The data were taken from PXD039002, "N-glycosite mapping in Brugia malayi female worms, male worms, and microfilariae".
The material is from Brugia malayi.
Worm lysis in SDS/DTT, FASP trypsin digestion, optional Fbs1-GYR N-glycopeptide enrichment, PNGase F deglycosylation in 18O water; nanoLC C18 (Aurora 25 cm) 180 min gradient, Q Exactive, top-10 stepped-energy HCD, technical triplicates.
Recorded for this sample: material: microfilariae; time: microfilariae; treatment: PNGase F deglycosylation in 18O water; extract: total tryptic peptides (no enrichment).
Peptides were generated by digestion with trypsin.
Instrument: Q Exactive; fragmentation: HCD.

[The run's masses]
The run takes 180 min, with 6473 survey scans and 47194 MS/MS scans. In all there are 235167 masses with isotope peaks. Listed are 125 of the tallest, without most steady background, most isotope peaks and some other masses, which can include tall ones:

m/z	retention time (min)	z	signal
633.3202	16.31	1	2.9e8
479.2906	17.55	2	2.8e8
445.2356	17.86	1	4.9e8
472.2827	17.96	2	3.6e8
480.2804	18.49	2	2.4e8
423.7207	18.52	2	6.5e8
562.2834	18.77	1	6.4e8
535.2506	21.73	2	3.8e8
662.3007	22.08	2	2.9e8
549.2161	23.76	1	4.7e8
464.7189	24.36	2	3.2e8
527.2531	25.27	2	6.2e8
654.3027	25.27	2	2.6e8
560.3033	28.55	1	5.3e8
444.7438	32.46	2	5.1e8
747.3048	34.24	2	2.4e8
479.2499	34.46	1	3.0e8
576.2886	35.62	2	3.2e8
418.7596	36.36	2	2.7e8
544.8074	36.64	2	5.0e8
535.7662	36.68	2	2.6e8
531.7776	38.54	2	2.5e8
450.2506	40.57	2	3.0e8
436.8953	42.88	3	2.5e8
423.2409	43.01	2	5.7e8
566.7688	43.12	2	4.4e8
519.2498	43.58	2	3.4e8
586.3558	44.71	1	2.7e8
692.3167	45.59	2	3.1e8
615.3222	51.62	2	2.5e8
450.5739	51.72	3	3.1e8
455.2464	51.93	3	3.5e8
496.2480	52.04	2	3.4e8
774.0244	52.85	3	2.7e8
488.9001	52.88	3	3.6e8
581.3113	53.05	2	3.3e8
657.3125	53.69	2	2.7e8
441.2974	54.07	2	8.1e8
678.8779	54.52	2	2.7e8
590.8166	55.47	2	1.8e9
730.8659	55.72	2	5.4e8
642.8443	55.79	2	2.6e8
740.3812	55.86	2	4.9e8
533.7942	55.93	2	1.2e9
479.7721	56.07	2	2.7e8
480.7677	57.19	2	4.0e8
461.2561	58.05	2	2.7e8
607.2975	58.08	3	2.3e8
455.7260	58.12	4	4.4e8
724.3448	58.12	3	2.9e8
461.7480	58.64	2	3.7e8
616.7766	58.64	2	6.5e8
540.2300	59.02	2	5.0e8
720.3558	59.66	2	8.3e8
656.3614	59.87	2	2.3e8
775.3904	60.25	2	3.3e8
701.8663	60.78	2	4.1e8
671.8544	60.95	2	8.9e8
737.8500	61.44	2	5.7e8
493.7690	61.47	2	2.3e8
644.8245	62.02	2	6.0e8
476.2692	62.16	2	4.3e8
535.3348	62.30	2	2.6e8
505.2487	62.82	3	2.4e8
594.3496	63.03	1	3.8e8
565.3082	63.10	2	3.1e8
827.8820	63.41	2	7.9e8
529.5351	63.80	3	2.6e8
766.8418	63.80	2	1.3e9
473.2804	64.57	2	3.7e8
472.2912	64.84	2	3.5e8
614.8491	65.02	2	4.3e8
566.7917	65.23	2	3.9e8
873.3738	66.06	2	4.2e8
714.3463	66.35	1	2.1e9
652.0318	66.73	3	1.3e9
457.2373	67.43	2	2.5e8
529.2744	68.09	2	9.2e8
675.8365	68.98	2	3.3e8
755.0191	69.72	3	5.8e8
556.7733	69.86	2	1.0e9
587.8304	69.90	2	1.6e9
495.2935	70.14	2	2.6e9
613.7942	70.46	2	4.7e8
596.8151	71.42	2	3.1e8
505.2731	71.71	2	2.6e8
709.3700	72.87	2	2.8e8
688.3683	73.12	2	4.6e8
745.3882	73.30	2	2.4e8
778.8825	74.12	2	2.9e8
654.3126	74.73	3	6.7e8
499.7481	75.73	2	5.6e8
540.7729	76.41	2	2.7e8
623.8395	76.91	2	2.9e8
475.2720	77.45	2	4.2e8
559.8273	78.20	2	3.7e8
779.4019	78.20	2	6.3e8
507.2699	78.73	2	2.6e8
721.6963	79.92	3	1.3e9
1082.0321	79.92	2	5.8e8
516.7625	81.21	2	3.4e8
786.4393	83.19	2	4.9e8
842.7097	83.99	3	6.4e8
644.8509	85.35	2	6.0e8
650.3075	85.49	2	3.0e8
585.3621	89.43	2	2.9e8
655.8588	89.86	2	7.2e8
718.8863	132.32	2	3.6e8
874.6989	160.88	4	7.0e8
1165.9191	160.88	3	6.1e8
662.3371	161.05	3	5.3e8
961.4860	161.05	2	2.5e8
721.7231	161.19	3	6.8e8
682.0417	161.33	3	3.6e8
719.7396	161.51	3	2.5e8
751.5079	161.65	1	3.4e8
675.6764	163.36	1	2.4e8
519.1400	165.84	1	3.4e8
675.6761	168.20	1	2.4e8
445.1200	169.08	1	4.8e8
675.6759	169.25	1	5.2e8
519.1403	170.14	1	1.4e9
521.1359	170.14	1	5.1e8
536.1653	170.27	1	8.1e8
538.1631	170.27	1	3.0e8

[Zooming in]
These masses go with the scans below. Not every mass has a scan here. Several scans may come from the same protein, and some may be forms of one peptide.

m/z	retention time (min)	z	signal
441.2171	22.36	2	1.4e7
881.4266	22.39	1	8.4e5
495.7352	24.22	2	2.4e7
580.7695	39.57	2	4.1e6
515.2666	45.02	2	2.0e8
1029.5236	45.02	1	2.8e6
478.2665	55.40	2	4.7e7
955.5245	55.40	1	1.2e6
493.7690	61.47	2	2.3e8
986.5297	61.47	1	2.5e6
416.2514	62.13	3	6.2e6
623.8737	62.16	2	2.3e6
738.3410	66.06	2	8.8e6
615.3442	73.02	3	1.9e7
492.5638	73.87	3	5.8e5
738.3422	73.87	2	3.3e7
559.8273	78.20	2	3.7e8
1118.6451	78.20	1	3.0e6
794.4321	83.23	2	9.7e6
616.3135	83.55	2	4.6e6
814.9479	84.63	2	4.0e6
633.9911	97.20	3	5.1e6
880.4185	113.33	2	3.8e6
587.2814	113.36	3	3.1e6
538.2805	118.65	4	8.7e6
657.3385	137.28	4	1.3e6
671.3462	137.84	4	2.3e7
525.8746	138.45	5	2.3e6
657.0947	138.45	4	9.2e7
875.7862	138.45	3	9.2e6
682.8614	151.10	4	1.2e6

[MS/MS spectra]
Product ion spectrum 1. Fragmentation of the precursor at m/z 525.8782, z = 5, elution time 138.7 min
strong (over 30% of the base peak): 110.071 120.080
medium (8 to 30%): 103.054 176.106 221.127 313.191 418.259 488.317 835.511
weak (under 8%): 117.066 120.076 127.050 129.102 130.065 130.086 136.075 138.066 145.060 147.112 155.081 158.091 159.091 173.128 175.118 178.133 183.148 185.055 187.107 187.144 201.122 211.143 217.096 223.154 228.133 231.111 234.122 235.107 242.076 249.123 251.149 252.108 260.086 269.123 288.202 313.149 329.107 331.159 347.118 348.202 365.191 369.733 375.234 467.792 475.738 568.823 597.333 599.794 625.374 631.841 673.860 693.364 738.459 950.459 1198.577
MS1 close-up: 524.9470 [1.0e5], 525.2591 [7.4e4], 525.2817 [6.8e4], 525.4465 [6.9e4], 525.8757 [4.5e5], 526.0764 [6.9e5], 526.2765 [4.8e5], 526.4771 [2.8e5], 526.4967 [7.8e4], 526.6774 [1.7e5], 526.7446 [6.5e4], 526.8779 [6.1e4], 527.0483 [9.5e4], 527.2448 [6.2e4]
Annotated peaks: imm H at 110.071, int. SG-CO at 117.066, imm F at 120.080, int. SG-H2O at 127.050, int. SG at 145.060, y1-NH3+ at 158.091, int. IS-CO at 173.128, y1+ at 175.118, int. PL-CO at 183.148, int. IS at 201.122, int. PL at 211.143, int. FS-H2O at 217.096, a2+ at 221.127, int. LH-CO at 223.154, int. IN at 228.133, b2-H2O+ at 231.111, int. FS at 235.107, int. GSD-H2O at 242.076, b2+ at 249.123, int. LH at 251.149, int. HN at 252.108, int. GSD at 260.086, y2+ at 288.202, y5++ at 313.191, int. SGSD at 347.118, int. PLH at 348.202, int. NLH at 365.191, y6++ at 369.733, y3+ at 375.234, y7++ at 418.259, y8++ at 467.792, y4+ at 488.317, y10++ at 568.823, y11++ at 597.333, b11++ at 599.794, y5+ at 625.374, y12-H2O++ at 631.841, y6+ at 738.459, y7+ at 835.511, b11+ at 1198.577
Peptide candidates:
* FTINLHNTAADFSGSDVPLHISIR - 0.90
Protein: Galectin (Bma-lec-2, A0A0H5S1P8)

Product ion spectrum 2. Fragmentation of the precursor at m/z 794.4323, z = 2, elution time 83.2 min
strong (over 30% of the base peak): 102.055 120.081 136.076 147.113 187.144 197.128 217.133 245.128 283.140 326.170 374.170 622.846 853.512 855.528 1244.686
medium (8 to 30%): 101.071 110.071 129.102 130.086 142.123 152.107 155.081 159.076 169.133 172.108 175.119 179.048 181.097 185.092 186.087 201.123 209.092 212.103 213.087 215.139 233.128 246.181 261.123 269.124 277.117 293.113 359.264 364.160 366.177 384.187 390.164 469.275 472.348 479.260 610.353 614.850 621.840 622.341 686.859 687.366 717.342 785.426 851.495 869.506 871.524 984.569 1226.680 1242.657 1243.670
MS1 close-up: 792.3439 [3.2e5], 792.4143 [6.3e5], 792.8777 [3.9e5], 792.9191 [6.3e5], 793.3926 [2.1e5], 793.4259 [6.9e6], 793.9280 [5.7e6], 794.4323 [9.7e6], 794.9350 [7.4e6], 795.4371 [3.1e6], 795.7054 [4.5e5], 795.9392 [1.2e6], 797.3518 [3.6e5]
Annotated peaks: imm Q at 101.071, imm E at 102.055, imm F at 120.081, y1-H2O+ at 129.102, y1-NH3+ at 130.086, y1+ at 147.113, int. PG at 155.081, int. GQ at 186.087, a2+ at 187.144, b2-H2O+ at 197.128, b2+ at 215.139, int. P(ox)F-CO at 233.128, y2+ at 246.181, int. P(ox)F at 261.123, int. FE at 277.117, int. PGQ at 283.140, b3-H2O+ at 326.170, y3+ at 359.264, int. FEP at 374.170, int. PGQT at 384.187, int. EP(ox)F at 390.164, y4+ at 472.348, int. PGQTLL at 610.353, y11++ at 622.846, y12++ at 687.366, p-H2O++ at 785.426, y8+ at 855.528, y9+ at 984.569, y11-H2O+ at 1226.680, y11+ at 1244.686
Peptide candidates:
* LTEP(ox)FEPGQTLLVK - 0.45
* LTEPFEP(ox)GQTLLVK - 0.20
* something unlisted - 0.35
Same sequence; the site is what is uncertain.
Protein: Galectin (Bma-lec-2, A0A0H5S1P8), if the peptide is right

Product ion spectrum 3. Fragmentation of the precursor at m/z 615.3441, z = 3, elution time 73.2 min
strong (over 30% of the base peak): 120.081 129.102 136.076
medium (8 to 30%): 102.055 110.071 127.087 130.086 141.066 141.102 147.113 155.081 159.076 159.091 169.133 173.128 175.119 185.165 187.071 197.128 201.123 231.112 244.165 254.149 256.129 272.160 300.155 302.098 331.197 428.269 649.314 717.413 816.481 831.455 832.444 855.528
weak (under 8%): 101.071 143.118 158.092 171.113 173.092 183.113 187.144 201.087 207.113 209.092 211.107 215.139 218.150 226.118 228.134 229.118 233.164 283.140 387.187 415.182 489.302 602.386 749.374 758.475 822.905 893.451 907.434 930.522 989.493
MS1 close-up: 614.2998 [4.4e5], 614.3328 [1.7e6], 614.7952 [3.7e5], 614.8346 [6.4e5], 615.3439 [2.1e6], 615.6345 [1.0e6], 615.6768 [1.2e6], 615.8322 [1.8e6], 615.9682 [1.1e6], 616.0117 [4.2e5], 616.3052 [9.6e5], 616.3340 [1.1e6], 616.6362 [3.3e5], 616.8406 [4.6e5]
Annotated peaks: imm Q at 101.071, imm E at 102.055, imm F at 120.081, y1-H2O+ at 129.102, y1-NH3+ at 130.086, y1+ at 147.113, b2-NH3+ at 256.129, int. PGQ at 283.140, b5-NH3++ at 300.155, y8++ at 428.269, y7+ at 758.475, y8+ at 855.528, b8+ at 989.493
Peptide candidates:
* (cam)-SKLTEPFEPGQTLLVK - 0.20
* SK(cam)LTEPFEPGQTLLVK - 0.15
* something unlisted - 0.65
Same sequence; the site is what is uncertain.
Protein: Galectin (Bma-lec-2, A0A0H5S1P8), if the peptide is right

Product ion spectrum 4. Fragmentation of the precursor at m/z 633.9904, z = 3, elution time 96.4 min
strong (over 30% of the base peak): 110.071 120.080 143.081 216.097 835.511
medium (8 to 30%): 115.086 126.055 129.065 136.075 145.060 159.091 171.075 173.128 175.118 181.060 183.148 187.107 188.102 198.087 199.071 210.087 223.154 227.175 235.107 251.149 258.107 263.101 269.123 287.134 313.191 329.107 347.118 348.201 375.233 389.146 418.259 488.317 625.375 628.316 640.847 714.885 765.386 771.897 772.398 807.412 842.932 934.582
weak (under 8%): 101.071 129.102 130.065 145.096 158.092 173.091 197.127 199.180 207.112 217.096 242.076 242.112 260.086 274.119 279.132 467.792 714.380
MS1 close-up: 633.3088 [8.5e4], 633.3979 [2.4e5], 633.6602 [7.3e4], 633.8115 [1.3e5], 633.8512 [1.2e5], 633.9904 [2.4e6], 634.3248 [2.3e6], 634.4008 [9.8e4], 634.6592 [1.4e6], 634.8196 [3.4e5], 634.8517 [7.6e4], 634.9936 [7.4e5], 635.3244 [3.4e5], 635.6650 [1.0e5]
Relative to scan 1, the neutral mass is about 725.41 Da lighter. The peaks in common include scan 1's y1+, y3+, y4+, y5+, y5++, y7+, y7++ and y8++.
Annotated peaks: imm H at 110.071, int. AA-CO at 115.086, imm F at 120.080, int. AA at 143.081, int. SG at 145.060, int. TA-CO at 145.096, y1-NH3+ at 158.092, int. TA at 173.091, y1+ at 175.118, a2+ at 188.102, int. VP at 197.127, b2-H2O+ at 198.087, b2-NH3+ at 199.071, int. FS-CO at 207.112, b2+ at 216.097, int. FS-H2O at 217.096, int. LH-CO at 223.154, int. FS at 235.107, int. GSD-H2O at 242.076, int. LH at 251.149, int. AAD at 258.107, int. GSD at 260.086, int. DF at 263.101, b3-H2O+ at 269.123, b3+ at 287.134, y5++ at 313.191, int. SGSD at 347.118, int. PLH at 348.201, y3+ at 375.233, y7++ at 418.259, y8++ at 467.792, y4+ at 488.317, y5+ at 625.375, p-NH3+++ at 628.316, y12++ at 640.847, y13++ at 714.380, y13++ M+1 at 714.885, y14++ at 771.897, y14++ M+1 at 772.398, y15++ at 807.412, y7+ at 835.511, y16++ at 842.932, y8+ at 934.582
Peptide candidates:
* NTAADFSGSDVPLHISIR - 0.99
Protein: Galectin (Bma-lec-2, A0A0H5S1P8)

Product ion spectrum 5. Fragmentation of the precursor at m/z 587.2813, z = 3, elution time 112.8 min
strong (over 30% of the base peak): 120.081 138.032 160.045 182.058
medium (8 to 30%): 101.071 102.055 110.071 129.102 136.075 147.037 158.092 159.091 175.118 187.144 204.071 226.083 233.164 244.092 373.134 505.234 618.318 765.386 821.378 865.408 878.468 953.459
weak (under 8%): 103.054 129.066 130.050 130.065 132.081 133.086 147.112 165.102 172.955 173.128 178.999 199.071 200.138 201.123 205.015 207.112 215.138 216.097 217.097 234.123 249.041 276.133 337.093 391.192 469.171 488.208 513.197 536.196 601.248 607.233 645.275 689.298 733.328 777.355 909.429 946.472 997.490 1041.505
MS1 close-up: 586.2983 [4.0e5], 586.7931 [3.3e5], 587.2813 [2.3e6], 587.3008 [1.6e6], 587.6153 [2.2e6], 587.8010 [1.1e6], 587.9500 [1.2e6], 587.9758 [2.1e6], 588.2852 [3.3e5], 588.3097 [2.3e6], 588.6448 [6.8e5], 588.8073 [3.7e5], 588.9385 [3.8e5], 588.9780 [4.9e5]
Annotated peaks: imm Q at 101.071, imm E at 102.055, imm F at 120.081, imm Y at 136.075, y1-NH3+ at 158.092, y1+ at 175.118, a2+ at 216.097, b2-H2O+ at 226.083, b2+ at 244.092, int. FQ at 276.133, b3+ at 373.134, y3+ at 391.192, y4-NH3+ at 488.208, y4+ at 505.234, b4+ at 536.196, b5+ at 607.233, y5+ at 618.318, y6+ at 765.386, y7+ at 878.468
Peptide candidates:
* NEEYAFQIFINSER - 0.99
Protein: Galectin (Bma-lec-2, A0A0H5S1P8)

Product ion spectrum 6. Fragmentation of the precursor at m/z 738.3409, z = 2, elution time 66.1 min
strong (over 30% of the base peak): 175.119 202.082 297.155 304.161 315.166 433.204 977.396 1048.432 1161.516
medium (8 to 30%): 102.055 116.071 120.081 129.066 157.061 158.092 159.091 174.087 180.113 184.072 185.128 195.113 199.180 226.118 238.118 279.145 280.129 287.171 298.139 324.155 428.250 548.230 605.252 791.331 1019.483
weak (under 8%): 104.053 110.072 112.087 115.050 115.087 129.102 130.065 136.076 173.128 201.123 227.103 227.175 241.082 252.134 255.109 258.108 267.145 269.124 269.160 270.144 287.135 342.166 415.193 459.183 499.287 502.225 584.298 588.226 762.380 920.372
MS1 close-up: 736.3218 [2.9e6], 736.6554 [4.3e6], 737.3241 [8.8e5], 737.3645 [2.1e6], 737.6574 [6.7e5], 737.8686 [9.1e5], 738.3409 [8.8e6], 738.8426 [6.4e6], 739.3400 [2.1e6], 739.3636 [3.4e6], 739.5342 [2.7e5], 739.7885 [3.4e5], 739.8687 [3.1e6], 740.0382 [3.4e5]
Annotated peaks: imm E at 102.055, imm R-NH3 at 112.087, int. AG at 129.066, y1-NH3+ at 158.092, imm W at 159.091, int. SL-CO at 173.128, a2+ at 174.087, y1+ at 175.119, b2-H2O+ at 184.072, int. IA at 185.128, int. LI-CO at 199.180, int. SL at 201.123, b2+ at 202.082, int. LI at 227.175, int. AGE at 258.108, y2-NH3+ at 287.135, a3+ at 287.171, b3-H2O+ at 297.155, b3-NH3+ at 298.139, y2+ at 304.161, b3+ at 315.166, y3-H2O+ at 415.193, b4+ at 428.250, y3+ at 433.204, b5+ at 499.287, y4+ at 548.230, y5-NH3+ at 588.226, y5+ at 605.252, y6+ at 791.331, y7+ at 920.372, y8+ at 977.396, y9+ at 1048.432, y10+ at 1161.516
Peptide candidates:
* NSLIAGEWGN(deam)EER - 0.99
Protein: Galectin (Bma-lec-2, A0A0H5S1P8)

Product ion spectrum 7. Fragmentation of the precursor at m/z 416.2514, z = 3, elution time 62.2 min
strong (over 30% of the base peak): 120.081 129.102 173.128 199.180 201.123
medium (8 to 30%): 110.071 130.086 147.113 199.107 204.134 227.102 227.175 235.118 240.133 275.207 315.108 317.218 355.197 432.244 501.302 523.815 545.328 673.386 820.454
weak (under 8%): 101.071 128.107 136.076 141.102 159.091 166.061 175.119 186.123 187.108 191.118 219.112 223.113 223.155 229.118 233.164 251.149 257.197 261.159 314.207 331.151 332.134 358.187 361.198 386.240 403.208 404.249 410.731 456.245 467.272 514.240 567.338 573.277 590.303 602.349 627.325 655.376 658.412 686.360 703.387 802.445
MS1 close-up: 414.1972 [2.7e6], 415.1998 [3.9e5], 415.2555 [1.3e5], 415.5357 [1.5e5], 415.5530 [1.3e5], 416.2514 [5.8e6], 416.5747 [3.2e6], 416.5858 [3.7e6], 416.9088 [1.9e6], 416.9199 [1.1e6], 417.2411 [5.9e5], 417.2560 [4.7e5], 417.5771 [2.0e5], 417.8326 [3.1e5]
Annotated peaks: imm F at 120.081, y1-H2O+ at 129.102, y1-NH3+ at 130.086, y1+ at 147.113, a2+ at 173.128, int. FA-CO at 191.118, int. TP at 199.107, int. LL-CO at 199.180, b2+ at 201.123, int. FA at 219.112, int. PE at 227.102, int. LL at 227.175, int. IF-CO at 233.164, y2-H2O+ at 257.197, int. IF at 261.159, y2+ at 275.207, b3+ at 314.207, int. PEK at 355.197, y3-H2O+ at 386.240, y3+ at 404.249, y7++ at 410.731, int. TPEK at 456.245, y8++ at 467.272, y4+ at 501.302, y9++ at 523.815, y5+ at 602.349, y6-H2O+ at 655.376, y6+ at 673.386, y7-H2O+ at 802.445, y7+ at 820.454
Peptide candidates:
* SLLIFATPEKK - 0.99
Protein: Galectin (Bma-lec-2, A0A0H5S1P8)

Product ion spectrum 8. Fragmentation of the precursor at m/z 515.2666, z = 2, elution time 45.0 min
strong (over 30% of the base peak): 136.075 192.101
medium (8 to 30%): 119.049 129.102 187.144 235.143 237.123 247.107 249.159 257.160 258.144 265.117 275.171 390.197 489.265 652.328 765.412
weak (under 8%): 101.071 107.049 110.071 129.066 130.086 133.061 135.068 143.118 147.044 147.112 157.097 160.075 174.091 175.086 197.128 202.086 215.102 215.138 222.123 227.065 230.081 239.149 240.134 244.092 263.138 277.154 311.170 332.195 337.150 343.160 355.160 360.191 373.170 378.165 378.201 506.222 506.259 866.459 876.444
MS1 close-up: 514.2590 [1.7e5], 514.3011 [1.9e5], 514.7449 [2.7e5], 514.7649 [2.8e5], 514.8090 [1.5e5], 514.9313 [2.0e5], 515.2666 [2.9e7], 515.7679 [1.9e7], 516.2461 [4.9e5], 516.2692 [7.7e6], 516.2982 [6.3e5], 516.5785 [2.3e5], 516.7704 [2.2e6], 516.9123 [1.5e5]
Annotated peaks: imm Q at 101.071, y1-H2O+ at 129.102, y1-NH3+ at 130.086, imm Y at 136.075, y1+ at 147.112, int. TI-CO at 187.144, int. TI-H2O at 197.128, int. VD at 215.102, int. TI at 215.138, int. YV-CO at 235.143, a2+ at 237.123, int. DQ at 244.092, b2-H2O+ at 247.107, int. IY-CO at 249.159, y2-H2O+ at 257.160, y2-NH3+ at 258.144, int. YV at 263.138, b2+ at 265.117, y2+ at 275.171, int. IY at 277.154, int. VDQ at 343.160, b3-H2O+ at 360.191, y3-NH3+ at 373.170, int. YVD at 378.165, b3+ at 378.201, y3+ at 390.197, y4+ at 489.265, int. YVDQ at 506.222, p-H2O++ at 506.259, y5+ at 652.328, y6+ at 765.412, y7+ at 866.459
Peptide candidates:
* YTIYVDQK - 0.99
Protein: Galectin (Bma-lec-2, A0A0H5S1P8)

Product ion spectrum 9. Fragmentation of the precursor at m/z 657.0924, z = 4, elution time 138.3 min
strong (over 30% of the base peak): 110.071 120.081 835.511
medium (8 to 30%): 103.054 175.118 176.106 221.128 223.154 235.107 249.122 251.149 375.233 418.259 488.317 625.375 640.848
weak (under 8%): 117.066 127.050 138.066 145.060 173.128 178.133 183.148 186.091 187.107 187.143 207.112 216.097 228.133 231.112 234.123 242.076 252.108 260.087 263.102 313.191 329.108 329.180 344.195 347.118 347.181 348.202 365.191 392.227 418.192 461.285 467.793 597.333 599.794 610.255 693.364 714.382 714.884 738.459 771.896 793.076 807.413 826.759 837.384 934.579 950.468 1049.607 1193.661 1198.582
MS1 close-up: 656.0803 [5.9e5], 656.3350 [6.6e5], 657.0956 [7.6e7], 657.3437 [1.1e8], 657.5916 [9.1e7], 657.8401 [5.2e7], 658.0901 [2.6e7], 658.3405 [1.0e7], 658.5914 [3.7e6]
Same neutral mass as scan 1, at another charge and at about the same time. Shared peaks include scan 1's y4+, y5+, y5++, y6+, y7+, y7++, y8++ and y11++.
Annotated peaks: imm H at 110.071, int. SG-CO at 117.066, imm F at 120.081, int. SG-H2O at 127.050, int. SG at 145.060, y1+ at 175.118, int. FS-CO at 207.112, int. NT at 216.097, a2+ at 221.128, int. LH-CO at 223.154, int. IN at 228.133, b2-H2O+ at 231.112, int. FS at 235.107, int. GSD-H2O at 242.076, b2+ at 249.122, int. LH at 251.149, int. HN at 252.108, int. GSD at 260.087, int. DF at 263.102, y5++ at 313.191, int. TIN at 329.180, b3-H2O+ at 344.195, int. SGSD at 347.118, int. PLH at 348.202, int. NLH at 365.191, y3+ at 375.233, y7++ at 418.259, int. PLHI at 461.285, y8++ at 467.793, y4+ at 488.317, y11++ at 597.333, b11++ at 599.794, y5+ at 625.375, y12++ at 640.848, y13++ at 714.382, y13++ M+1 at 714.884, y6+ at 738.459, y14++ at 771.896, y22+++ at 793.076, y15++ at 807.413, y23+++ at 826.759, y7+ at 835.511, b16-H2O++ at 837.384, y8+ at 934.579, y9+ at 1049.607, y11+ at 1193.661, b11+ at 1198.582
Peptide candidates:
* FTINLHNTAADFSGSDVPLHISIR - 0.99
Protein: Galectin (Bma-lec-2, A0A0H5S1P8)

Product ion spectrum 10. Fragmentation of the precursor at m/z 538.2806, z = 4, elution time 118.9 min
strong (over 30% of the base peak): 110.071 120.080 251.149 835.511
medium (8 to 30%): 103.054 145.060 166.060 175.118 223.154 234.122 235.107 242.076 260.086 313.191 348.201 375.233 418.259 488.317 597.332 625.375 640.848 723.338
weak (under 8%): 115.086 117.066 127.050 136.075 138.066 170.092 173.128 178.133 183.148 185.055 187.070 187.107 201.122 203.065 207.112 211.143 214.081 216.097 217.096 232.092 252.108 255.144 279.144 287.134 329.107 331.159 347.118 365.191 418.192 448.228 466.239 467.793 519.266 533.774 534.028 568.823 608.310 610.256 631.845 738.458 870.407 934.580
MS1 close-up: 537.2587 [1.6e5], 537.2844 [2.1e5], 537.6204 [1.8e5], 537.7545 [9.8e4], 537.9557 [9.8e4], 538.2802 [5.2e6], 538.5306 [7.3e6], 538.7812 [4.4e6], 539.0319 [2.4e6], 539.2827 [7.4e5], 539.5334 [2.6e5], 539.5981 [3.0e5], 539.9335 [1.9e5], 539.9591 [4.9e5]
Relative to scan 4, this peptide measures about 250.14 Da heavier. Recurring here: that scan's y4+, y5+, y5++, y7+, y7++, y8+, y8++ and y12++. Moved by the same mass: scan 4's b2+ to 466.239 (b4+ here).
Annotated peaks: imm H at 110.071, int. SG-CO at 117.066, imm F at 120.080, int. SG-H2O at 127.050, int. SG at 145.060, int. IS-CO at 173.128, y1+ at 175.118, int. PL-CO at 183.148, int. SD-H2O at 185.055, int. AD at 187.070, int. IS at 201.122, int. SD at 203.065, int. FS-CO at 207.112, int. PL at 211.143, int. SGS-H2O at 214.081, int. NT at 216.097, int. FS-H2O at 217.096, a2+ at 223.154, int. SGS at 232.092, int. FS at 235.107, int. GSD-H2O at 242.076, b2+ at 251.149, int. HN at 252.108, int. GSD at 260.086, int. NTA at 287.134, y5++ at 313.191, int. SGSD at 347.118, int. PLH at 348.201, b3+ at 365.191, y3+ at 375.233, y7++ at 418.259, b4-H2O+ at 448.228, b4+ at 466.239, y8++ at 467.793, y4+ at 488.317, b5-H2O+ at 519.266, p-H2O++++ at 533.774, p-H2O++++ M+1 at 534.028, y10++ at 568.823, y11++ at 597.332, b6+ at 608.310, y5+ at 625.375, y12-H2O++ at 631.845, y12++ at 640.848, b7+ at 723.338, y6+ at 738.458, y7+ at 835.511, b8+ at 870.407, y8+ at 934.580
Peptide candidates:
* LHNTAADFSGSDVPLHISIR - 0.99
Protein: Galectin (Bma-lec-2, A0A0H5S1P8)

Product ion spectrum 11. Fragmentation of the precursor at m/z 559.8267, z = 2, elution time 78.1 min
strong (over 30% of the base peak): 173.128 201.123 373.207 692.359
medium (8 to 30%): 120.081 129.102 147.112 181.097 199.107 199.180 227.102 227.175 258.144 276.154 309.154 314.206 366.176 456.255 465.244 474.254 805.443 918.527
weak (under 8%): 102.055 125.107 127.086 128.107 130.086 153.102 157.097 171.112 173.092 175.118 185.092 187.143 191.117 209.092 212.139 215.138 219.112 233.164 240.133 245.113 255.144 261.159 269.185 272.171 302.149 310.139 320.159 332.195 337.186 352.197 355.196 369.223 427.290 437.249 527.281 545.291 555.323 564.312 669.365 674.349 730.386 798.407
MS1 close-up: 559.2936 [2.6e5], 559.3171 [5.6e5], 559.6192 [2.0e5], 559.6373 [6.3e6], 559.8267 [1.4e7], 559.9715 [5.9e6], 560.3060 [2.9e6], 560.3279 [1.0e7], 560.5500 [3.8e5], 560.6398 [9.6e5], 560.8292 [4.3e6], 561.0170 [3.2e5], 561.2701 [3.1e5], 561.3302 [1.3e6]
Relative to scan 7, this peptide measures about 128.09 Da lighter. Recurring here: that scan's b2+, b3+ and y1+. Shifted by that mass: scan 7's y3+ to 276.154 (y2+ here), y4+ to 373.207 (y3+ here), y5+ to 474.254 (y4+ here), y6+ to 545.291 (y5+ here), y7+ to 692.359 (y6+ here).
Annotated peaks: imm E at 102.055, imm F at 120.081, y1-H2O+ at 129.102, y1-NH3+ at 130.086, y1+ at 147.112, int. TP-CO at 171.112, int. AT at 173.092, a2+ at 173.128, int. TP-H2O at 181.097, int. FA-CO at 191.117, int. TP at 199.107, int. LL-CO at 199.180, b2+ at 201.123, int. PE-H2O at 209.092, int. FA at 219.112, int. PE at 227.102, int. LL at 227.175, int. IF-CO at 233.164, y2-H2O+ at 258.144, int. IF at 261.159, y2+ at 276.154, int. FAT-H2O at 302.149, b3+ at 314.206, int. FAT at 320.159, int. IFA at 332.195, y3-H2O+ at 355.196, y3+ at 373.207, b4+ at 427.290, y4+ at 474.254, y5-H2O+ at 527.281, y5+ at 545.291, y6-H2O+ at 674.349, y6+ at 692.359, y7+ at 805.443, y8+ at 918.527
Peptide candidates:
* SLLIFATPEK - 0.99
Protein: Galectin (Bma-lec-2, A0A0H5S1P8)

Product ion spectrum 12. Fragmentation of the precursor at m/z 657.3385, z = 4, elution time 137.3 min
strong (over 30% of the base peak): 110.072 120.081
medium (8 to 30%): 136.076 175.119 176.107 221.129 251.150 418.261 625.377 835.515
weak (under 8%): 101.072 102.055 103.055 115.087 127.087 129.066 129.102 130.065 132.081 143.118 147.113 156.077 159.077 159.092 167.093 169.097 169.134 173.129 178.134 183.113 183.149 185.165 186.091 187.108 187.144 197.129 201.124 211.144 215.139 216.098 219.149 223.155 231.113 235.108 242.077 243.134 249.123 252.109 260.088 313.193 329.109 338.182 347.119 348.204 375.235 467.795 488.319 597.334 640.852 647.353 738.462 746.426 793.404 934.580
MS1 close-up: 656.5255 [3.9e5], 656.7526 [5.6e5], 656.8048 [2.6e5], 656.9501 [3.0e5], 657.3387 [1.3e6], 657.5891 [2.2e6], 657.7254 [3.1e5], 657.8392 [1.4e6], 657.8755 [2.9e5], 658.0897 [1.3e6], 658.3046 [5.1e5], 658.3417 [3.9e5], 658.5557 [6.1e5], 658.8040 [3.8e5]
Annotated peaks: imm H at 110.072, imm F at 120.081, int. VP-CO at 169.134, int. IS-CO at 173.129, y1+ at 175.119, int. IS-H2O at 183.113, int. PL-CO at 183.149, int. TI-CO at 187.144, int. VP at 197.129, int. IS at 201.124, int. PL at 211.144, int. TI at 215.139, a2+ at 221.129, int. LH-CO at 223.155, b2-H2O+ at 231.113, int. FS at 235.108, int. GSD-H2O at 242.077, b2+ at 249.123, int. LH at 251.150, int. GSD at 260.088, y5++ at 313.193, int. HIS at 338.182, int. SGSD at 347.119, int. PLH at 348.204, y3+ at 375.235, y7++ at 418.261, y8++ at 467.795, y4+ at 488.319, y11++ at 597.334, y5+ at 625.377, y12++ at 640.852, y6+ at 738.462, y22+++ at 793.404, y7+ at 835.515, y8+ at 934.580
Peptide candidates:
* FTINLHN(deam)TAADFSGSDVPLHISIR - 0.40
* FTIN(deam)LHNTAADFSGSDVPLHISIR - 0.35
* FTINLHNTAADFSGSDVPLHISIR via the M+1 peak - 0.10
* something unlisted - 0.15
Protein: Galectin (Bma-lec-2, A0A0H5S1P8)

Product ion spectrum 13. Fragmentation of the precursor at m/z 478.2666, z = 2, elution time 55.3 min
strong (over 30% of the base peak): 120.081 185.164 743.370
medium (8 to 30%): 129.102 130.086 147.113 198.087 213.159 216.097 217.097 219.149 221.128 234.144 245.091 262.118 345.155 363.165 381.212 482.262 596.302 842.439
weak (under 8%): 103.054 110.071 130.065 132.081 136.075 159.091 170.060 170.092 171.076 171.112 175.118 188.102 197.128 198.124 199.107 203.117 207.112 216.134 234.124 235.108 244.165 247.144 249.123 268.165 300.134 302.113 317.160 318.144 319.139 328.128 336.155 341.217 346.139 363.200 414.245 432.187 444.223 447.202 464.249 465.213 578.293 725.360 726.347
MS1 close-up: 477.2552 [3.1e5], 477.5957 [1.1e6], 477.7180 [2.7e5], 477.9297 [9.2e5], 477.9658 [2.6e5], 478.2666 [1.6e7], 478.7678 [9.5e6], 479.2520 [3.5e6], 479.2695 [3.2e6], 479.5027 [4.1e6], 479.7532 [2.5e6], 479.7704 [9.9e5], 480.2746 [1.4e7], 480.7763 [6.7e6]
Annotated peaks: imm F at 120.081, y1-H2O+ at 129.102, y1-NH3+ at 130.086, y1+ at 147.113, a2+ at 185.164, int. NT-CO at 188.102, int. NT-H2O at 198.087, int. FS-CO at 207.112, b2+ at 213.159, int. NT at 216.097, y2-H2O+ at 216.134, int. FS-H2O at 217.097, int. VF-CO at 219.149, int. TF-CO at 221.128, int. FN-CO at 234.124, y2+ at 234.144, int. FS at 235.108, int. VF at 247.144, int. TF at 249.123, int. FN at 262.118, int. TFS-H2O at 318.144, int. TFS at 336.155, int. FNT-H2O at 345.155, int. FNT at 363.165, y3-H2O+ at 363.200, y3+ at 381.212, y4-H2O+ at 464.249, y4+ at 482.262, y5-H2O+ at 578.293, y5+ at 596.302, y6-H2O+ at 725.360, y6-NH3+ at 726.347, y6+ at 743.370, y7+ at 842.439
Peptide candidates:
* IVFNTFSK - 0.99
Protein: Galectin (Bma-lec-2, A0A0H5S1P8)

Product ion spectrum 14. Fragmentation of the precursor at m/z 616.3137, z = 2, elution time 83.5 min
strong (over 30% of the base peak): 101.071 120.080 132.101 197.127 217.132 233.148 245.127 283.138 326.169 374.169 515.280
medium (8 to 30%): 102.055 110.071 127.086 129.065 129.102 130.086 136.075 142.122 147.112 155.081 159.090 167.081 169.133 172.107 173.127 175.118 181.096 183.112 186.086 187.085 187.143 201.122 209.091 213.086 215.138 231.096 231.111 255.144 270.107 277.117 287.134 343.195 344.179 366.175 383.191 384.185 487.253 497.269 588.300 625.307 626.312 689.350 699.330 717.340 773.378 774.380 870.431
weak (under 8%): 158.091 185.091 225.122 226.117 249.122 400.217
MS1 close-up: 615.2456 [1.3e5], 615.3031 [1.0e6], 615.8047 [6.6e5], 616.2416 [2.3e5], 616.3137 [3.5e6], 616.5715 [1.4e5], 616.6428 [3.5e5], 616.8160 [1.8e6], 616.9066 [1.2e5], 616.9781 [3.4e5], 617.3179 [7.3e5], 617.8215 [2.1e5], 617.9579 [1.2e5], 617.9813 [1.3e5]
Annotated peaks: imm Q at 101.071, imm E at 102.055, imm F at 120.080, int. PG-CO at 127.086, y1+ at 132.101, int. PG at 155.081, int. GQ-CO at 158.091, int. GQ at 186.086, a2+ at 187.143, b2-H2O+ at 197.127, int. TE-H2O at 213.086, b2+ at 215.138, int. PF-CO at 217.132, int. TE at 231.096, y2+ at 233.148, int. PF at 245.127, int. FE-CO at 249.122, int. FE at 277.117, int. PGQ at 283.138, int. GQT at 287.134, b3-H2O+ at 326.169, y3-H2O+ at 343.195, b3+ at 344.179, int. EPF at 374.169, int. PGQT at 384.185, y4-H2O+ at 400.217, y5-H2O+ at 497.269, y5+ at 515.280, b5+ at 588.300, y6-H2O+ at 626.312, a6+ at 689.350, b6-H2O+ at 699.330, b6+ at 717.340, y7-H2O+ at 773.378, y8-H2O+ at 870.431
Peptide candidates:
* LTEPFEPGQTL - 0.99
Protein: Galectin (Bma-lec-2, A0A0H5S1P8)

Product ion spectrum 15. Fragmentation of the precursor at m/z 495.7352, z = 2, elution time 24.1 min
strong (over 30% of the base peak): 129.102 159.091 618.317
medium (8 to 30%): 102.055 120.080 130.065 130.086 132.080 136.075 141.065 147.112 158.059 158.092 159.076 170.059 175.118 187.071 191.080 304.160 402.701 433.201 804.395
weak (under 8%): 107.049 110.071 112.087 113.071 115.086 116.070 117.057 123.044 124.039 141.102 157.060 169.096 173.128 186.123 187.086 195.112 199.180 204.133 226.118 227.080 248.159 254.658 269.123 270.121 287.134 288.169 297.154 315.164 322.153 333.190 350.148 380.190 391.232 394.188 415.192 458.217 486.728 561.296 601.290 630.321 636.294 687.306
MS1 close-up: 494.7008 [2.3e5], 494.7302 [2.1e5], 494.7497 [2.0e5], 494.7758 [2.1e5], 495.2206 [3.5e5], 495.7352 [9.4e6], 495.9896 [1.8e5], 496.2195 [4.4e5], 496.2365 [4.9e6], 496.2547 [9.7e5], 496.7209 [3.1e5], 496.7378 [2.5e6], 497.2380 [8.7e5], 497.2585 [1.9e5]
Annotated peaks: imm E at 102.055, imm R-NH3 at 112.087, y1-NH3+ at 158.092, a2+ at 159.076, imm W at 159.091, y1+ at 175.118, int. GK at 186.123, b2+ at 187.071, y2-NH3+ at 287.134, int. GKE-H2O at 297.154, y2+ at 304.160, int. GKE at 315.164, y6-NH3++ at 394.188, y6++ at 402.701, y3-H2O+ at 415.192, y3+ at 433.201, y7-H2O++ at 458.217, p-H2O++ at 486.728, y4+ at 561.296, y5-NH3+ at 601.290, y5+ at 618.317, b6+ at 687.306, y6+ at 804.395
Peptide candidates:
* GEWGKEER - 0.99
Protein: Galectin (Bma-lec-2, A0A0H5S1P8)

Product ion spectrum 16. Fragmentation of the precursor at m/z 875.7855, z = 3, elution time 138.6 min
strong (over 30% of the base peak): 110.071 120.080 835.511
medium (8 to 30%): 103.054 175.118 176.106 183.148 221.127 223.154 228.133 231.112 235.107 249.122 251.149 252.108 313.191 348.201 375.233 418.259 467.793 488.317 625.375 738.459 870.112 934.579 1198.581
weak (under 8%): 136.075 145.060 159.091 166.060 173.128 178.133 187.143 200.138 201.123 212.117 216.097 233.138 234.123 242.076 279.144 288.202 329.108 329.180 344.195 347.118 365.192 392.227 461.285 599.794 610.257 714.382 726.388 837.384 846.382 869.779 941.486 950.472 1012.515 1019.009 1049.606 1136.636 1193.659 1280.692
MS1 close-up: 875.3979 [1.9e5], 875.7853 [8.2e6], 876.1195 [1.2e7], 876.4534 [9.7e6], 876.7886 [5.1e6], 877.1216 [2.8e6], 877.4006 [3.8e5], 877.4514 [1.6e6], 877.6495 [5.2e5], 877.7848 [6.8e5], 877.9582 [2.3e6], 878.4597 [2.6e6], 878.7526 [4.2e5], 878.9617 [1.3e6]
The same neutral mass as scan 9, in a different charge state and at about the same time. Recurring here: that scan's y6+, y7+, y7++, y8+, y8++, y9+, y11+ and y13++.
Annotated peaks: imm H at 110.071, imm F at 120.080, int. SG at 145.060, int. IS-CO at 173.128, y1+ at 175.118, int. IN-CO at 200.138, int. IS at 201.123, int. NT at 216.097, a2+ at 221.127, int. LH-CO at 223.154, int. IN at 228.133, b2-H2O+ at 231.112, int. FS at 235.107, b2+ at 249.122, int. LH at 251.149, int. HN at 252.108, y2+ at 288.202, y5++ at 313.191, int. TIN at 329.180, b3-H2O+ at 344.195, int. SGSD at 347.118, int. PLH at 348.201, int. NLH at 365.192, y3+ at 375.233, y7++ at 418.259, int. PLHI at 461.285, y8++ at 467.793, y4+ at 488.317, b11++ at 599.794, y5+ at 625.375, y13++ at 714.382, b6+ at 726.388, y6+ at 738.459, y7+ at 835.511, b16-H2O++ at 837.384, b16++ at 846.382, p-H2O+++ at 869.779, p-NH3+++ at 870.112, y8+ at 934.579, b8+ at 941.486, y18++ at 950.472, b9+ at 1012.515, y19++ at 1019.009, y9+ at 1049.606, y10+ at 1136.636, y11+ at 1193.659, b11+ at 1198.581, y12+ at 1280.692
Peptide candidates:
* FTINLHNTAADFSGSDVPLHISIR - 0.99
Protein: Galectin (Bma-lec-2, A0A0H5S1P8)

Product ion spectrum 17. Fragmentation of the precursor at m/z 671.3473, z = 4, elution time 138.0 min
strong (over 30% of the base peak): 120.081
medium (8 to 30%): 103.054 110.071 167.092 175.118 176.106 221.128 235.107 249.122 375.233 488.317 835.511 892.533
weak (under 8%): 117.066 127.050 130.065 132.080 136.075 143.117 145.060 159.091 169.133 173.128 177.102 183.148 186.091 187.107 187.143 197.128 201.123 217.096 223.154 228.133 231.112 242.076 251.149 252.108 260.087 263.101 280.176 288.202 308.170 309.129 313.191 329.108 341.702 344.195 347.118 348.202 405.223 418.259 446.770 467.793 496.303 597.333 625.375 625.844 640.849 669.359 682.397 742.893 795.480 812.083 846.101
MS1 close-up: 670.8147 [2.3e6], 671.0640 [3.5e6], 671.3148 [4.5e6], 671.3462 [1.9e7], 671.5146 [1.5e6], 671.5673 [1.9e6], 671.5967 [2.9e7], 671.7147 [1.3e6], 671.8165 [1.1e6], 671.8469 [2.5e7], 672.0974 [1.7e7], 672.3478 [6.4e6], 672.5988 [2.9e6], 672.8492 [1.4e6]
Compared with scan 1, this peptide measures about 57.01 Da heavier. The peaks in common include that scan's b2+, y1+, y2+, y3+ and y4+. Moved by the same mass, divided by the ion's charge: that scan's y5++ to 341.702, y6+ to 795.480, y7+ to 892.533, y7++ to 446.770, y8++ to 496.303.
Annotated peaks: imm H at 110.071, int. SG-CO at 117.066, imm F at 120.081, int. SG-H2O at 127.050, int. SG at 145.060, int. VP-CO at 169.133, int. IS-CO at 173.128, y1+ at 175.118, int. VP at 197.128, int. IS at 201.123, int. FS-H2O at 217.096, a2+ at 221.128, int. LH-CO at 223.154, int. IN at 228.133, b2-H2O+ at 231.112, int. FS at 235.107, int. GSD-H2O at 242.076, b2+ at 249.122, int. LH at 251.149, int. HN at 252.108, int. GSD at 260.087, int. DF at 263.101, int. LH(cam)-CO at 280.176, y2+ at 288.202, int. LH(cam) at 308.170, y5++ at 341.702, b3-H2O+ at 344.195, int. SGSD at 347.118, y3+ at 375.233, int. PLH(cam) at 405.223, y7++ at 446.770, y4+ at 488.317, y8++ at 496.303, y10++ at 597.333, y11++ at 625.844, y12++ at 669.359, y5+ at 682.397, y13++ at 742.893, y6+ at 795.480, y22+++ at 812.083, y7+ at 892.533
Peptide candidates:
* FTINLHNTAADFSGSDVPLH(cam)ISIR - 0.70
* something unlisted - 0.30
Protein: Galectin (Bma-lec-2, A0A0H5S1P8), if the peptide is right

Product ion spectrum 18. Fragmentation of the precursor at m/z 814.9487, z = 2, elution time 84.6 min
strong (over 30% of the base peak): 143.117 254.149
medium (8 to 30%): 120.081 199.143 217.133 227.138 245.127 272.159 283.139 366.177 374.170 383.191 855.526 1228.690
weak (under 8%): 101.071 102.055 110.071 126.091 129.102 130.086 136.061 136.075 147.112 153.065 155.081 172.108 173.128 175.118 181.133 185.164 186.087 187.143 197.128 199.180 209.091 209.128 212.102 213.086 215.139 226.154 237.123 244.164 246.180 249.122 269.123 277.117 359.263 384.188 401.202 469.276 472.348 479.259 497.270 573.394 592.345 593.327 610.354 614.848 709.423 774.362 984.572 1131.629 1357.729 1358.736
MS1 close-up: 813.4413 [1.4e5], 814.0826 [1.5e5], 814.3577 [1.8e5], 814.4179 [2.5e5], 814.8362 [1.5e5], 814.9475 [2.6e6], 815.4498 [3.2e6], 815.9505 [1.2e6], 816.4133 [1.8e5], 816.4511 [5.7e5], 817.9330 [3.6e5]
Annotated peaks: imm Q at 101.071, imm E at 102.055, imm F at 120.081, y1-H2O+ at 129.102, y1-NH3+ at 130.086, a1+ at 143.117, y1+ at 147.112, int. PG at 155.081, int. GQ at 186.087, int. TL-CO at 187.143, int. TL-H2O at 197.128, int. TL at 215.139, int. PF-CO at 217.133, a2+ at 244.164, int. PF at 245.127, y2+ at 246.180, int. FE-CO at 249.122, b2-H2O+ at 254.149, b2+ at 272.159, int. FE at 277.117, int. PGQ at 283.139, y3+ at 359.263, int. EPF at 374.170, b3-H2O+ at 383.191, int. PGQT at 384.188, b3+ at 401.202, y4+ at 472.348, int. PGQTL at 497.270, y5+ at 573.394, int. PGQTLL at 610.354, y11++ at 614.848, b6+ at 774.362, y8+ at 855.526, y9+ at 984.572, y10+ at 1131.629, y11+ at 1228.690, y12+ at 1357.729, y12+ M+1 at 1358.736
Peptide candidates:
* (cam)-LTEPFEPGQTLLVK - 0.75
* something unlisted - 0.25
Protein: Galectin (Bma-lec-2, A0A0H5S1P8), if the peptide is right

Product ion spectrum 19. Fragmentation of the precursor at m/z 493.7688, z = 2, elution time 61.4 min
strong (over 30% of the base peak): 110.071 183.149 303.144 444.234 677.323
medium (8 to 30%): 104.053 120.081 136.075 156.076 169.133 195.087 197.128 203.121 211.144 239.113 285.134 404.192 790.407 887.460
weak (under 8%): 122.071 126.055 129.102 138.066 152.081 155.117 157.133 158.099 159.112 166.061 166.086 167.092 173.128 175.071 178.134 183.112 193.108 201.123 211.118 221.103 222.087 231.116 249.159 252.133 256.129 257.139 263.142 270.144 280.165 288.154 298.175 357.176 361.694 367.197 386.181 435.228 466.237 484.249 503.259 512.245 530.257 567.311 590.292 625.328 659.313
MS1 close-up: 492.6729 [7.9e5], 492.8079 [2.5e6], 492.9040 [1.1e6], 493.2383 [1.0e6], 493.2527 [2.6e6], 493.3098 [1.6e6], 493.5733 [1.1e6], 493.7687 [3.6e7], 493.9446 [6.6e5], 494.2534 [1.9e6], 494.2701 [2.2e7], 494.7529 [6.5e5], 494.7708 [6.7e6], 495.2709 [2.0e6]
Annotated peaks: imm H at 110.071, imm F at 120.081, y1+ at 166.086, a2+ at 169.133, int. LS-CO at 173.128, int. SS at 175.071, int. LS-H2O at 183.112, int. PL-CO at 183.149, b2+ at 197.128, int. LS at 201.123, int. TH-CO at 211.118, int. PL at 211.144, int. TH-H2O at 221.103, int. TH at 239.113, y4++ at 252.133, int. LSS-H2O at 270.144, int. PLS-H2O at 280.165, y2-H2O+ at 285.134, int. LSS at 288.154, int. PLS at 298.175, y2+ at 303.144, y3-H2O+ at 386.181, y3+ at 404.192, y8-H2O++ at 435.228, y8++ at 444.234, y4+ at 503.259, y5+ at 590.292, y6-H2O+ at 659.313, y6+ at 677.323, y7+ at 790.407, y8+ at 887.460
Peptide candidates:
* VPLSSVTHF - 0.99
Protein: Galectin (Bma-lec-2, A0A0H5S1P8)

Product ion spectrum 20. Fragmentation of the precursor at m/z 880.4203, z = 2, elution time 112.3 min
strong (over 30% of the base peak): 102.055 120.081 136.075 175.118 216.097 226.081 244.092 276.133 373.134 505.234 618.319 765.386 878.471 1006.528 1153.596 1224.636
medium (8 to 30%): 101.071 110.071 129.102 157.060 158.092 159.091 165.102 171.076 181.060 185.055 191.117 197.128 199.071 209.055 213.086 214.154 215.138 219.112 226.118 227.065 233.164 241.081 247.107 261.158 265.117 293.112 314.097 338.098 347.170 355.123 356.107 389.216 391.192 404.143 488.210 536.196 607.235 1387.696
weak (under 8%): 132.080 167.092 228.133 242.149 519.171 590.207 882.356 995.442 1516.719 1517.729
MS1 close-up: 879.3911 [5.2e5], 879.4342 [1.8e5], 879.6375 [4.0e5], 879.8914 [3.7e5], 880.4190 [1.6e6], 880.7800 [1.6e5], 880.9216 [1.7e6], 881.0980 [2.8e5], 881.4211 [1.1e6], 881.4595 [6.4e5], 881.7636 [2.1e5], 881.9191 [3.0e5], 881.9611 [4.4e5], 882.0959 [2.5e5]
The same neutral mass as scan 5, in a different charge state and at about the same time. Shared peaks include that scan's b4+, b5+, y1+, y3+, y4+, y5+, y6+ and y7+.
Annotated peaks: imm Q at 101.071, imm E at 102.055, imm F at 120.081, imm Y at 136.075, y1-NH3+ at 158.092, y1+ at 175.118, int. AF-CO at 191.117, int. QI-CO at 214.154, a2+ at 216.097, int. AF at 219.112, b2-H2O+ at 226.081, b2-NH3+ at 227.065, int. IN at 228.133, int. IF-CO at 233.164, int. QI at 242.149, b2+ at 244.092, int. IF at 261.158, int. EY-CO at 265.117, int. FQ at 276.133, int. EY at 293.112, int. AFQ at 347.170, b3-H2O+ at 355.123, b3-NH3+ at 356.107, b3+ at 373.134, int. FQI at 389.216, y3+ at 391.192, y4-NH3+ at 488.210, y4+ at 505.234, b4-NH3+ at 519.171, b4+ at 536.196, b5-NH3+ at 590.207, b5+ at 607.235, y5+ at 618.319, y6+ at 765.386, y7+ at 878.471, b7+ at 882.356, b8+ at 995.442, y8+ at 1006.528, y9+ at 1153.596, y10+ at 1224.636, y11+ at 1387.696
Peptide candidates:
* NEEYAFQIFINSER - 0.99
Protein: Galectin (Bma-lec-2, A0A0H5S1P8)

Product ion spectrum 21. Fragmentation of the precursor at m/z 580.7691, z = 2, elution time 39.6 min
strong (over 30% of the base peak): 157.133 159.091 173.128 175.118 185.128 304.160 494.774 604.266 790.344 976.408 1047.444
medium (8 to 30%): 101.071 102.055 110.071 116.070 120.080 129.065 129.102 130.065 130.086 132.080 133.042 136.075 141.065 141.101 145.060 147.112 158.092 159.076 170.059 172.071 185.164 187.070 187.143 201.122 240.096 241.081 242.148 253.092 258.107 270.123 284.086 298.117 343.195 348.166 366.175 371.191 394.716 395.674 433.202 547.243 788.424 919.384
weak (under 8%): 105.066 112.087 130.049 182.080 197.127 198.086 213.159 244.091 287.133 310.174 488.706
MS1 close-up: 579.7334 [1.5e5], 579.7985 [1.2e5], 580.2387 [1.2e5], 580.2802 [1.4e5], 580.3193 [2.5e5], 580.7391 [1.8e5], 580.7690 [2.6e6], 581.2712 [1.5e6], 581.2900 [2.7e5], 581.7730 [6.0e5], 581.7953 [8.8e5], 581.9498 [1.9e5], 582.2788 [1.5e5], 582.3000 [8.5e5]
Compared with scan 6, this peptide measures about 315.14 Da lighter. Shared peaks include that scan's y1+, y2+ and y3+.
Annotated peaks: int. AG-CO at 101.071, imm E at 102.055, imm R-NH3 at 112.087, int. AG at 129.065, a2+ at 157.133, y1-NH3+ at 158.092, int. GE-CO at 159.076, imm W at 159.091, int. GN at 172.071, y1+ at 175.118, b2+ at 185.128, int. GE at 187.070, int. AGE-H2O at 240.096, b3+ at 242.148, int. NE at 244.091, int. AGE at 258.107, y2-NH3+ at 287.133, y2+ at 304.160, a4+ at 343.195, b4+ at 371.191, y6++ at 395.674, y3+ at 433.202, y8++ at 488.706, y4+ at 547.243, y5+ at 604.266, y6+ at 790.344, y7+ at 919.384, y8+ at 976.408, y9+ at 1047.444
Peptide candidates:
* IAGEWGNEER - 0.99
Protein: Galectin (Bma-lec-2, A0A0H5S1P8)

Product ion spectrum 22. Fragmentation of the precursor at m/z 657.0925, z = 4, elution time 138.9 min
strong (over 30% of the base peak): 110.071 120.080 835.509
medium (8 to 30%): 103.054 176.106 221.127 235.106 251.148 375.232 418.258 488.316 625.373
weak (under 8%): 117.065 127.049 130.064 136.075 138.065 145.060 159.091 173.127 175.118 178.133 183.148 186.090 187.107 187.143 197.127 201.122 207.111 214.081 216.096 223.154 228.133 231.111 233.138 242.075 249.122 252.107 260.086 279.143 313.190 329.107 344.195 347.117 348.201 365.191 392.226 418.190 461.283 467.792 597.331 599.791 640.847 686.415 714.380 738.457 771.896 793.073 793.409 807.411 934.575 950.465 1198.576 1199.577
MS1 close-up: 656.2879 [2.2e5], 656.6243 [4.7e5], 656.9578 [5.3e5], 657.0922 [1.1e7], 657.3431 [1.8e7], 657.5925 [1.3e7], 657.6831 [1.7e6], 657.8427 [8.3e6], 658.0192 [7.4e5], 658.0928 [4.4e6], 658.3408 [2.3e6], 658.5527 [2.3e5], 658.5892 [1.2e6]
The same precursor as scan 9. Recurring here: that scan's y8+, y8++, y11++, y12++, y13++, y14++, y15++ and y22+++.
Annotated peaks: imm H at 110.071, int. SG-CO at 117.065, imm F at 120.080, int. SG-H2O at 127.049, int. SG at 145.060, int. IS-CO at 173.127, y1+ at 175.118, int. VP at 197.127, int. IS at 201.122, int. FS-CO at 207.111, int. NT at 216.096, a2+ at 221.127, int. LH-CO at 223.154, int. IN at 228.133, b2-H2O+ at 231.111, int. FS at 235.106, int. GSD-H2O at 242.075, b2+ at 249.122, int. LH at 251.148, int. HN at 252.107, int. GSD at 260.086, y5++ at 313.190, b3-H2O+ at 344.195, int. SGSD at 347.117, int. PLH at 348.201, int. NLH at 365.191, y3+ at 375.232, y7++ at 418.258, int. PLHI at 461.283, y8++ at 467.792, y4+ at 488.316, y11++ at 597.331, b11++ at 599.791, y5+ at 625.373, y12++ at 640.847, y13++ at 714.380, y6+ at 738.457, y14++ at 771.896, y22+++ at 793.073, y22+++ M+1 at 793.409, y15++ at 807.411, y7+ at 835.509, y8+ at 934.575, b11+ at 1198.576, b11+ M+1 at 1199.577
Peptide candidates:
* FTINLHNTAADFSGSDVPLHISIR - 0.99
Protein: Galectin (Bma-lec-2, A0A0H5S1P8)

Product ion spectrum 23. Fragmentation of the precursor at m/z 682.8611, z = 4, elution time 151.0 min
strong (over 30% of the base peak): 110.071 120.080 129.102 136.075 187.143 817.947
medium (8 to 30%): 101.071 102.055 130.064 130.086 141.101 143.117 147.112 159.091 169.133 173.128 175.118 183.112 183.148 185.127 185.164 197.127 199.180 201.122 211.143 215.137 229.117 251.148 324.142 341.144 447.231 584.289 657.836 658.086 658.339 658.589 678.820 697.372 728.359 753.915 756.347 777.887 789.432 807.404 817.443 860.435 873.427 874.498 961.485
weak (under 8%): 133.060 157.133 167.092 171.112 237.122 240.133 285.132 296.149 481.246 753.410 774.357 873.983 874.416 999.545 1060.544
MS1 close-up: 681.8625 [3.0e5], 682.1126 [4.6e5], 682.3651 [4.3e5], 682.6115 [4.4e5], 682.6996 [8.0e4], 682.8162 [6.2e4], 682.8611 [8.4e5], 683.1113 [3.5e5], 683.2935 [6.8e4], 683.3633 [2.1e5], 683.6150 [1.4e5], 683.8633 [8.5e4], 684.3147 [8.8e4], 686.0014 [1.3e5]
Annotated peaks: imm H at 110.071, imm F at 120.080, y1-H2O+ at 129.102, y1-NH3+ at 130.086, imm Y at 136.075, y1+ at 147.112, imm W at 159.091, a2+ at 169.133, b2+ at 197.127, y4+ at 447.231, y8++ at 481.246, y5+ at 584.289, y24++++ at 657.836, y24++++ M+1 at 658.086, y24++++ M+2 at 658.339, y24++++ M+3 at 658.589, y6+ at 697.372, b14++ at 728.359, b15++ at 777.887, y7+ at 860.435, y8+ at 961.485, y9+ at 1060.544
Peptide candidates:
* VPLSSVTHFSIDGDVLVTYIHWGGK via the M+1 peak - 0.90
Protein: Galectin (Bma-lec-2, A0A0H5S1P8)

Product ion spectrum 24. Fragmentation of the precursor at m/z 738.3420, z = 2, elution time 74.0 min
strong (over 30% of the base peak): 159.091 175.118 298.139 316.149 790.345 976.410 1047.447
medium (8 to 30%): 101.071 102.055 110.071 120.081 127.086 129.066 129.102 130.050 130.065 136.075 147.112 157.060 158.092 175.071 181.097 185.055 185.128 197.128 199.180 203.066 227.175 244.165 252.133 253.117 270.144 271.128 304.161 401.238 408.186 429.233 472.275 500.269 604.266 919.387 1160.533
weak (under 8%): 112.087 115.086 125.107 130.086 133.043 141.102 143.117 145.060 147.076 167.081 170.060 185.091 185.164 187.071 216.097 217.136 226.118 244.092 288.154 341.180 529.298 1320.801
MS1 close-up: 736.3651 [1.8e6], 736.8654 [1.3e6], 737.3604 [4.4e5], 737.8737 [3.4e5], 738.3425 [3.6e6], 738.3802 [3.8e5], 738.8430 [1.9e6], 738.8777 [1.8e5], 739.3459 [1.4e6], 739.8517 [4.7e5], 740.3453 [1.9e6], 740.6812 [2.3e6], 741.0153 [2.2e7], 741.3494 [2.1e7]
Relative to scan 21, the neutral mass is about 315.15 Da heavier. Shared peaks include that scan's y1+, y2+, y5+, y6+, y7+, y8+ and y9+. Moved by the same mass: that scan's b2+ to 500.269 (b5+ here).
Annotated peaks: int. AG-CO at 101.071, imm E at 102.055, imm R-NH3 at 112.087, int. AG at 129.066, y1-NH3+ at 158.092, imm W at 159.091, a2+ at 175.071, y1+ at 175.118, b2-H2O+ at 185.055, int. IA at 185.128, int. GE at 187.071, int. LI-CO at 199.180, b2+ at 203.066, int. NE-CO at 216.097, int. LI at 227.175, int. NE at 244.092, a3+ at 288.154, b3-H2O+ at 298.139, y2+ at 304.161, b3+ at 316.149, a4+ at 401.238, b4+ at 429.233, a5+ at 472.275, b5+ at 500.269, y5+ at 604.266, y6+ at 790.345, y7+ at 919.387, y8+ at 976.410, y9+ at 1047.447, y10+ at 1160.533
Peptide candidates:
* N(deam)SLIAGEWGNEER - 0.98
Protein: Galectin (Bma-lec-2, A0A0H5S1P8)

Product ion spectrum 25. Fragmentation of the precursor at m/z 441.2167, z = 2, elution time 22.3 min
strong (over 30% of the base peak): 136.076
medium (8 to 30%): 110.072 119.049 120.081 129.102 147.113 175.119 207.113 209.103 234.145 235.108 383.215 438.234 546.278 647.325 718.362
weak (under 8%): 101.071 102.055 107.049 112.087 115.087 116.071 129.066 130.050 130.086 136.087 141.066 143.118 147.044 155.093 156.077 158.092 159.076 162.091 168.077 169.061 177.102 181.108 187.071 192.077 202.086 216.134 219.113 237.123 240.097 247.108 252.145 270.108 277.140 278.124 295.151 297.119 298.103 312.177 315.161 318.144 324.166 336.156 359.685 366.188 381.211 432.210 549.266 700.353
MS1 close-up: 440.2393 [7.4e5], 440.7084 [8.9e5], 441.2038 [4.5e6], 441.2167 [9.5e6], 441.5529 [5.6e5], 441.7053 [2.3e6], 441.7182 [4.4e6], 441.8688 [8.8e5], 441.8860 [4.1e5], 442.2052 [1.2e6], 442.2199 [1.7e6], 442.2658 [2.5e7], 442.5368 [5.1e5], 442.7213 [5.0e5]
Annotated peaks: imm H at 110.072, imm R-NH3 at 112.087, imm Y at 136.076, y1-NH3+ at 158.092, y1+ at 175.119, int. AH-CO at 181.108, a2+ at 207.113, int. AH at 209.103, b2+ at 235.108, y2-NH3+ at 295.151, y2+ at 312.177, y5-H2O++ at 315.161, b3-H2O+ at 318.144, y5++ at 324.166, b3+ at 336.156, y6++ at 359.685, y3-NH3+ at 366.188, y3+ at 383.215, p-H2O++ at 432.210, y4+ at 546.278, y5+ at 647.325, y6-H2O+ at 700.353, y6+ at 718.362
Peptide candidates:
* YATYAHR - 0.99
Protein: Galectin (Bma-lec-2, A0A0H5S1P8)

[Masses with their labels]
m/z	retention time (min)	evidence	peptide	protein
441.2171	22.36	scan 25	YATYAHR	Bma-lec-2
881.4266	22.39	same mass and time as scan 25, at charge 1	YATYAHR	Bma-lec-2
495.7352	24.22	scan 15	GEWGKEER	Bma-lec-2
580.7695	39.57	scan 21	IAGEWGNEER	Bma-lec-2
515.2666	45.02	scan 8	YTIYVDQK	Bma-lec-2
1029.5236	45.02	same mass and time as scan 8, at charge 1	YTIYVDQK	Bma-lec-2
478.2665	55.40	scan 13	IVFNTFSK	Bma-lec-2
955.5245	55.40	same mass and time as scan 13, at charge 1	IVFNTFSK	Bma-lec-2
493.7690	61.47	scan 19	VPLSSVTHF	Bma-lec-2
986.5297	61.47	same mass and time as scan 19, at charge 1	VPLSSVTHF	Bma-lec-2
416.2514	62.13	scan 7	SLLIFATPEKK	Bma-lec-2
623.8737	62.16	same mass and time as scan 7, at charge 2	SLLIFATPEKK	Bma-lec-2
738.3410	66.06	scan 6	NSLIAGEWGN(deam)EER	Bma-lec-2
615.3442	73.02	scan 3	(cam)-SKLTEPFEPGQTLLVK (only a guess)	Bma-lec-2, if the peptide is right
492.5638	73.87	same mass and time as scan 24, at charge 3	N(deam)SLIAGEWGNEER	Bma-lec-2
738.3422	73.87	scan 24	N(deam)SLIAGEWGNEER	Bma-lec-2
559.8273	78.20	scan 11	SLLIFATPEK	Bma-lec-2
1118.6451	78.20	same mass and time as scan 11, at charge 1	SLLIFATPEK	Bma-lec-2
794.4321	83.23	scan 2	LTEP(ox)FEPGQTLLVK (only a guess)	Bma-lec-2, if the peptide is right
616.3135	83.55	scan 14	LTEPFEPGQTL	Bma-lec-2
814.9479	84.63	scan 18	(cam)-LTEPFEPGQTLLVK (uncertain)	Bma-lec-2, if the peptide is right
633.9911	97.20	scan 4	NTAADFSGSDVPLHISIR	Bma-lec-2
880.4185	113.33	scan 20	NEEYAFQIFINSER	Bma-lec-2
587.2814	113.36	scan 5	NEEYAFQIFINSER	Bma-lec-2
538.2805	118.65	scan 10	LHNTAADFSGSDVPLHISIR	Bma-lec-2
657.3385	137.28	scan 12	FTINLHN(deam)TAADFSGSDVPLHISIR (modification uncertain)	Bma-lec-2
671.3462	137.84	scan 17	FTINLHNTAADFSGSDVPLH(cam)ISIR (uncertain)	Bma-lec-2, if the peptide is right
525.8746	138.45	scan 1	FTINLHNTAADFSGSDVPLHISIR	Bma-lec-2
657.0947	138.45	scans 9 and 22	FTINLHNTAADFSGSDVPLHISIR	Bma-lec-2
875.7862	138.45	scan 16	FTINLHNTAADFSGSDVPLHISIR	Bma-lec-2
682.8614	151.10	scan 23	VPLSSVTHFSIDGDVLVTYIHWGGK via the M+1 peak	Bma-lec-2

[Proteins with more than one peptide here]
- Scans 1, 4, 5, 6, 7, 8, 9, 10, 11, 12, 13, 14, 15, 16, 19, 20, 21, 22, 23, 24 and 25: 15 peptides of Galectin (Bma-lec-2, A0A0H5S1P8). These scans cover residues 17-27, 40-63, 69-84, 106-113, 122-146, 166-176, 207-219 and 237-257 of its 280 residues. Scans 2, 3, 17 and 18 may belong here too.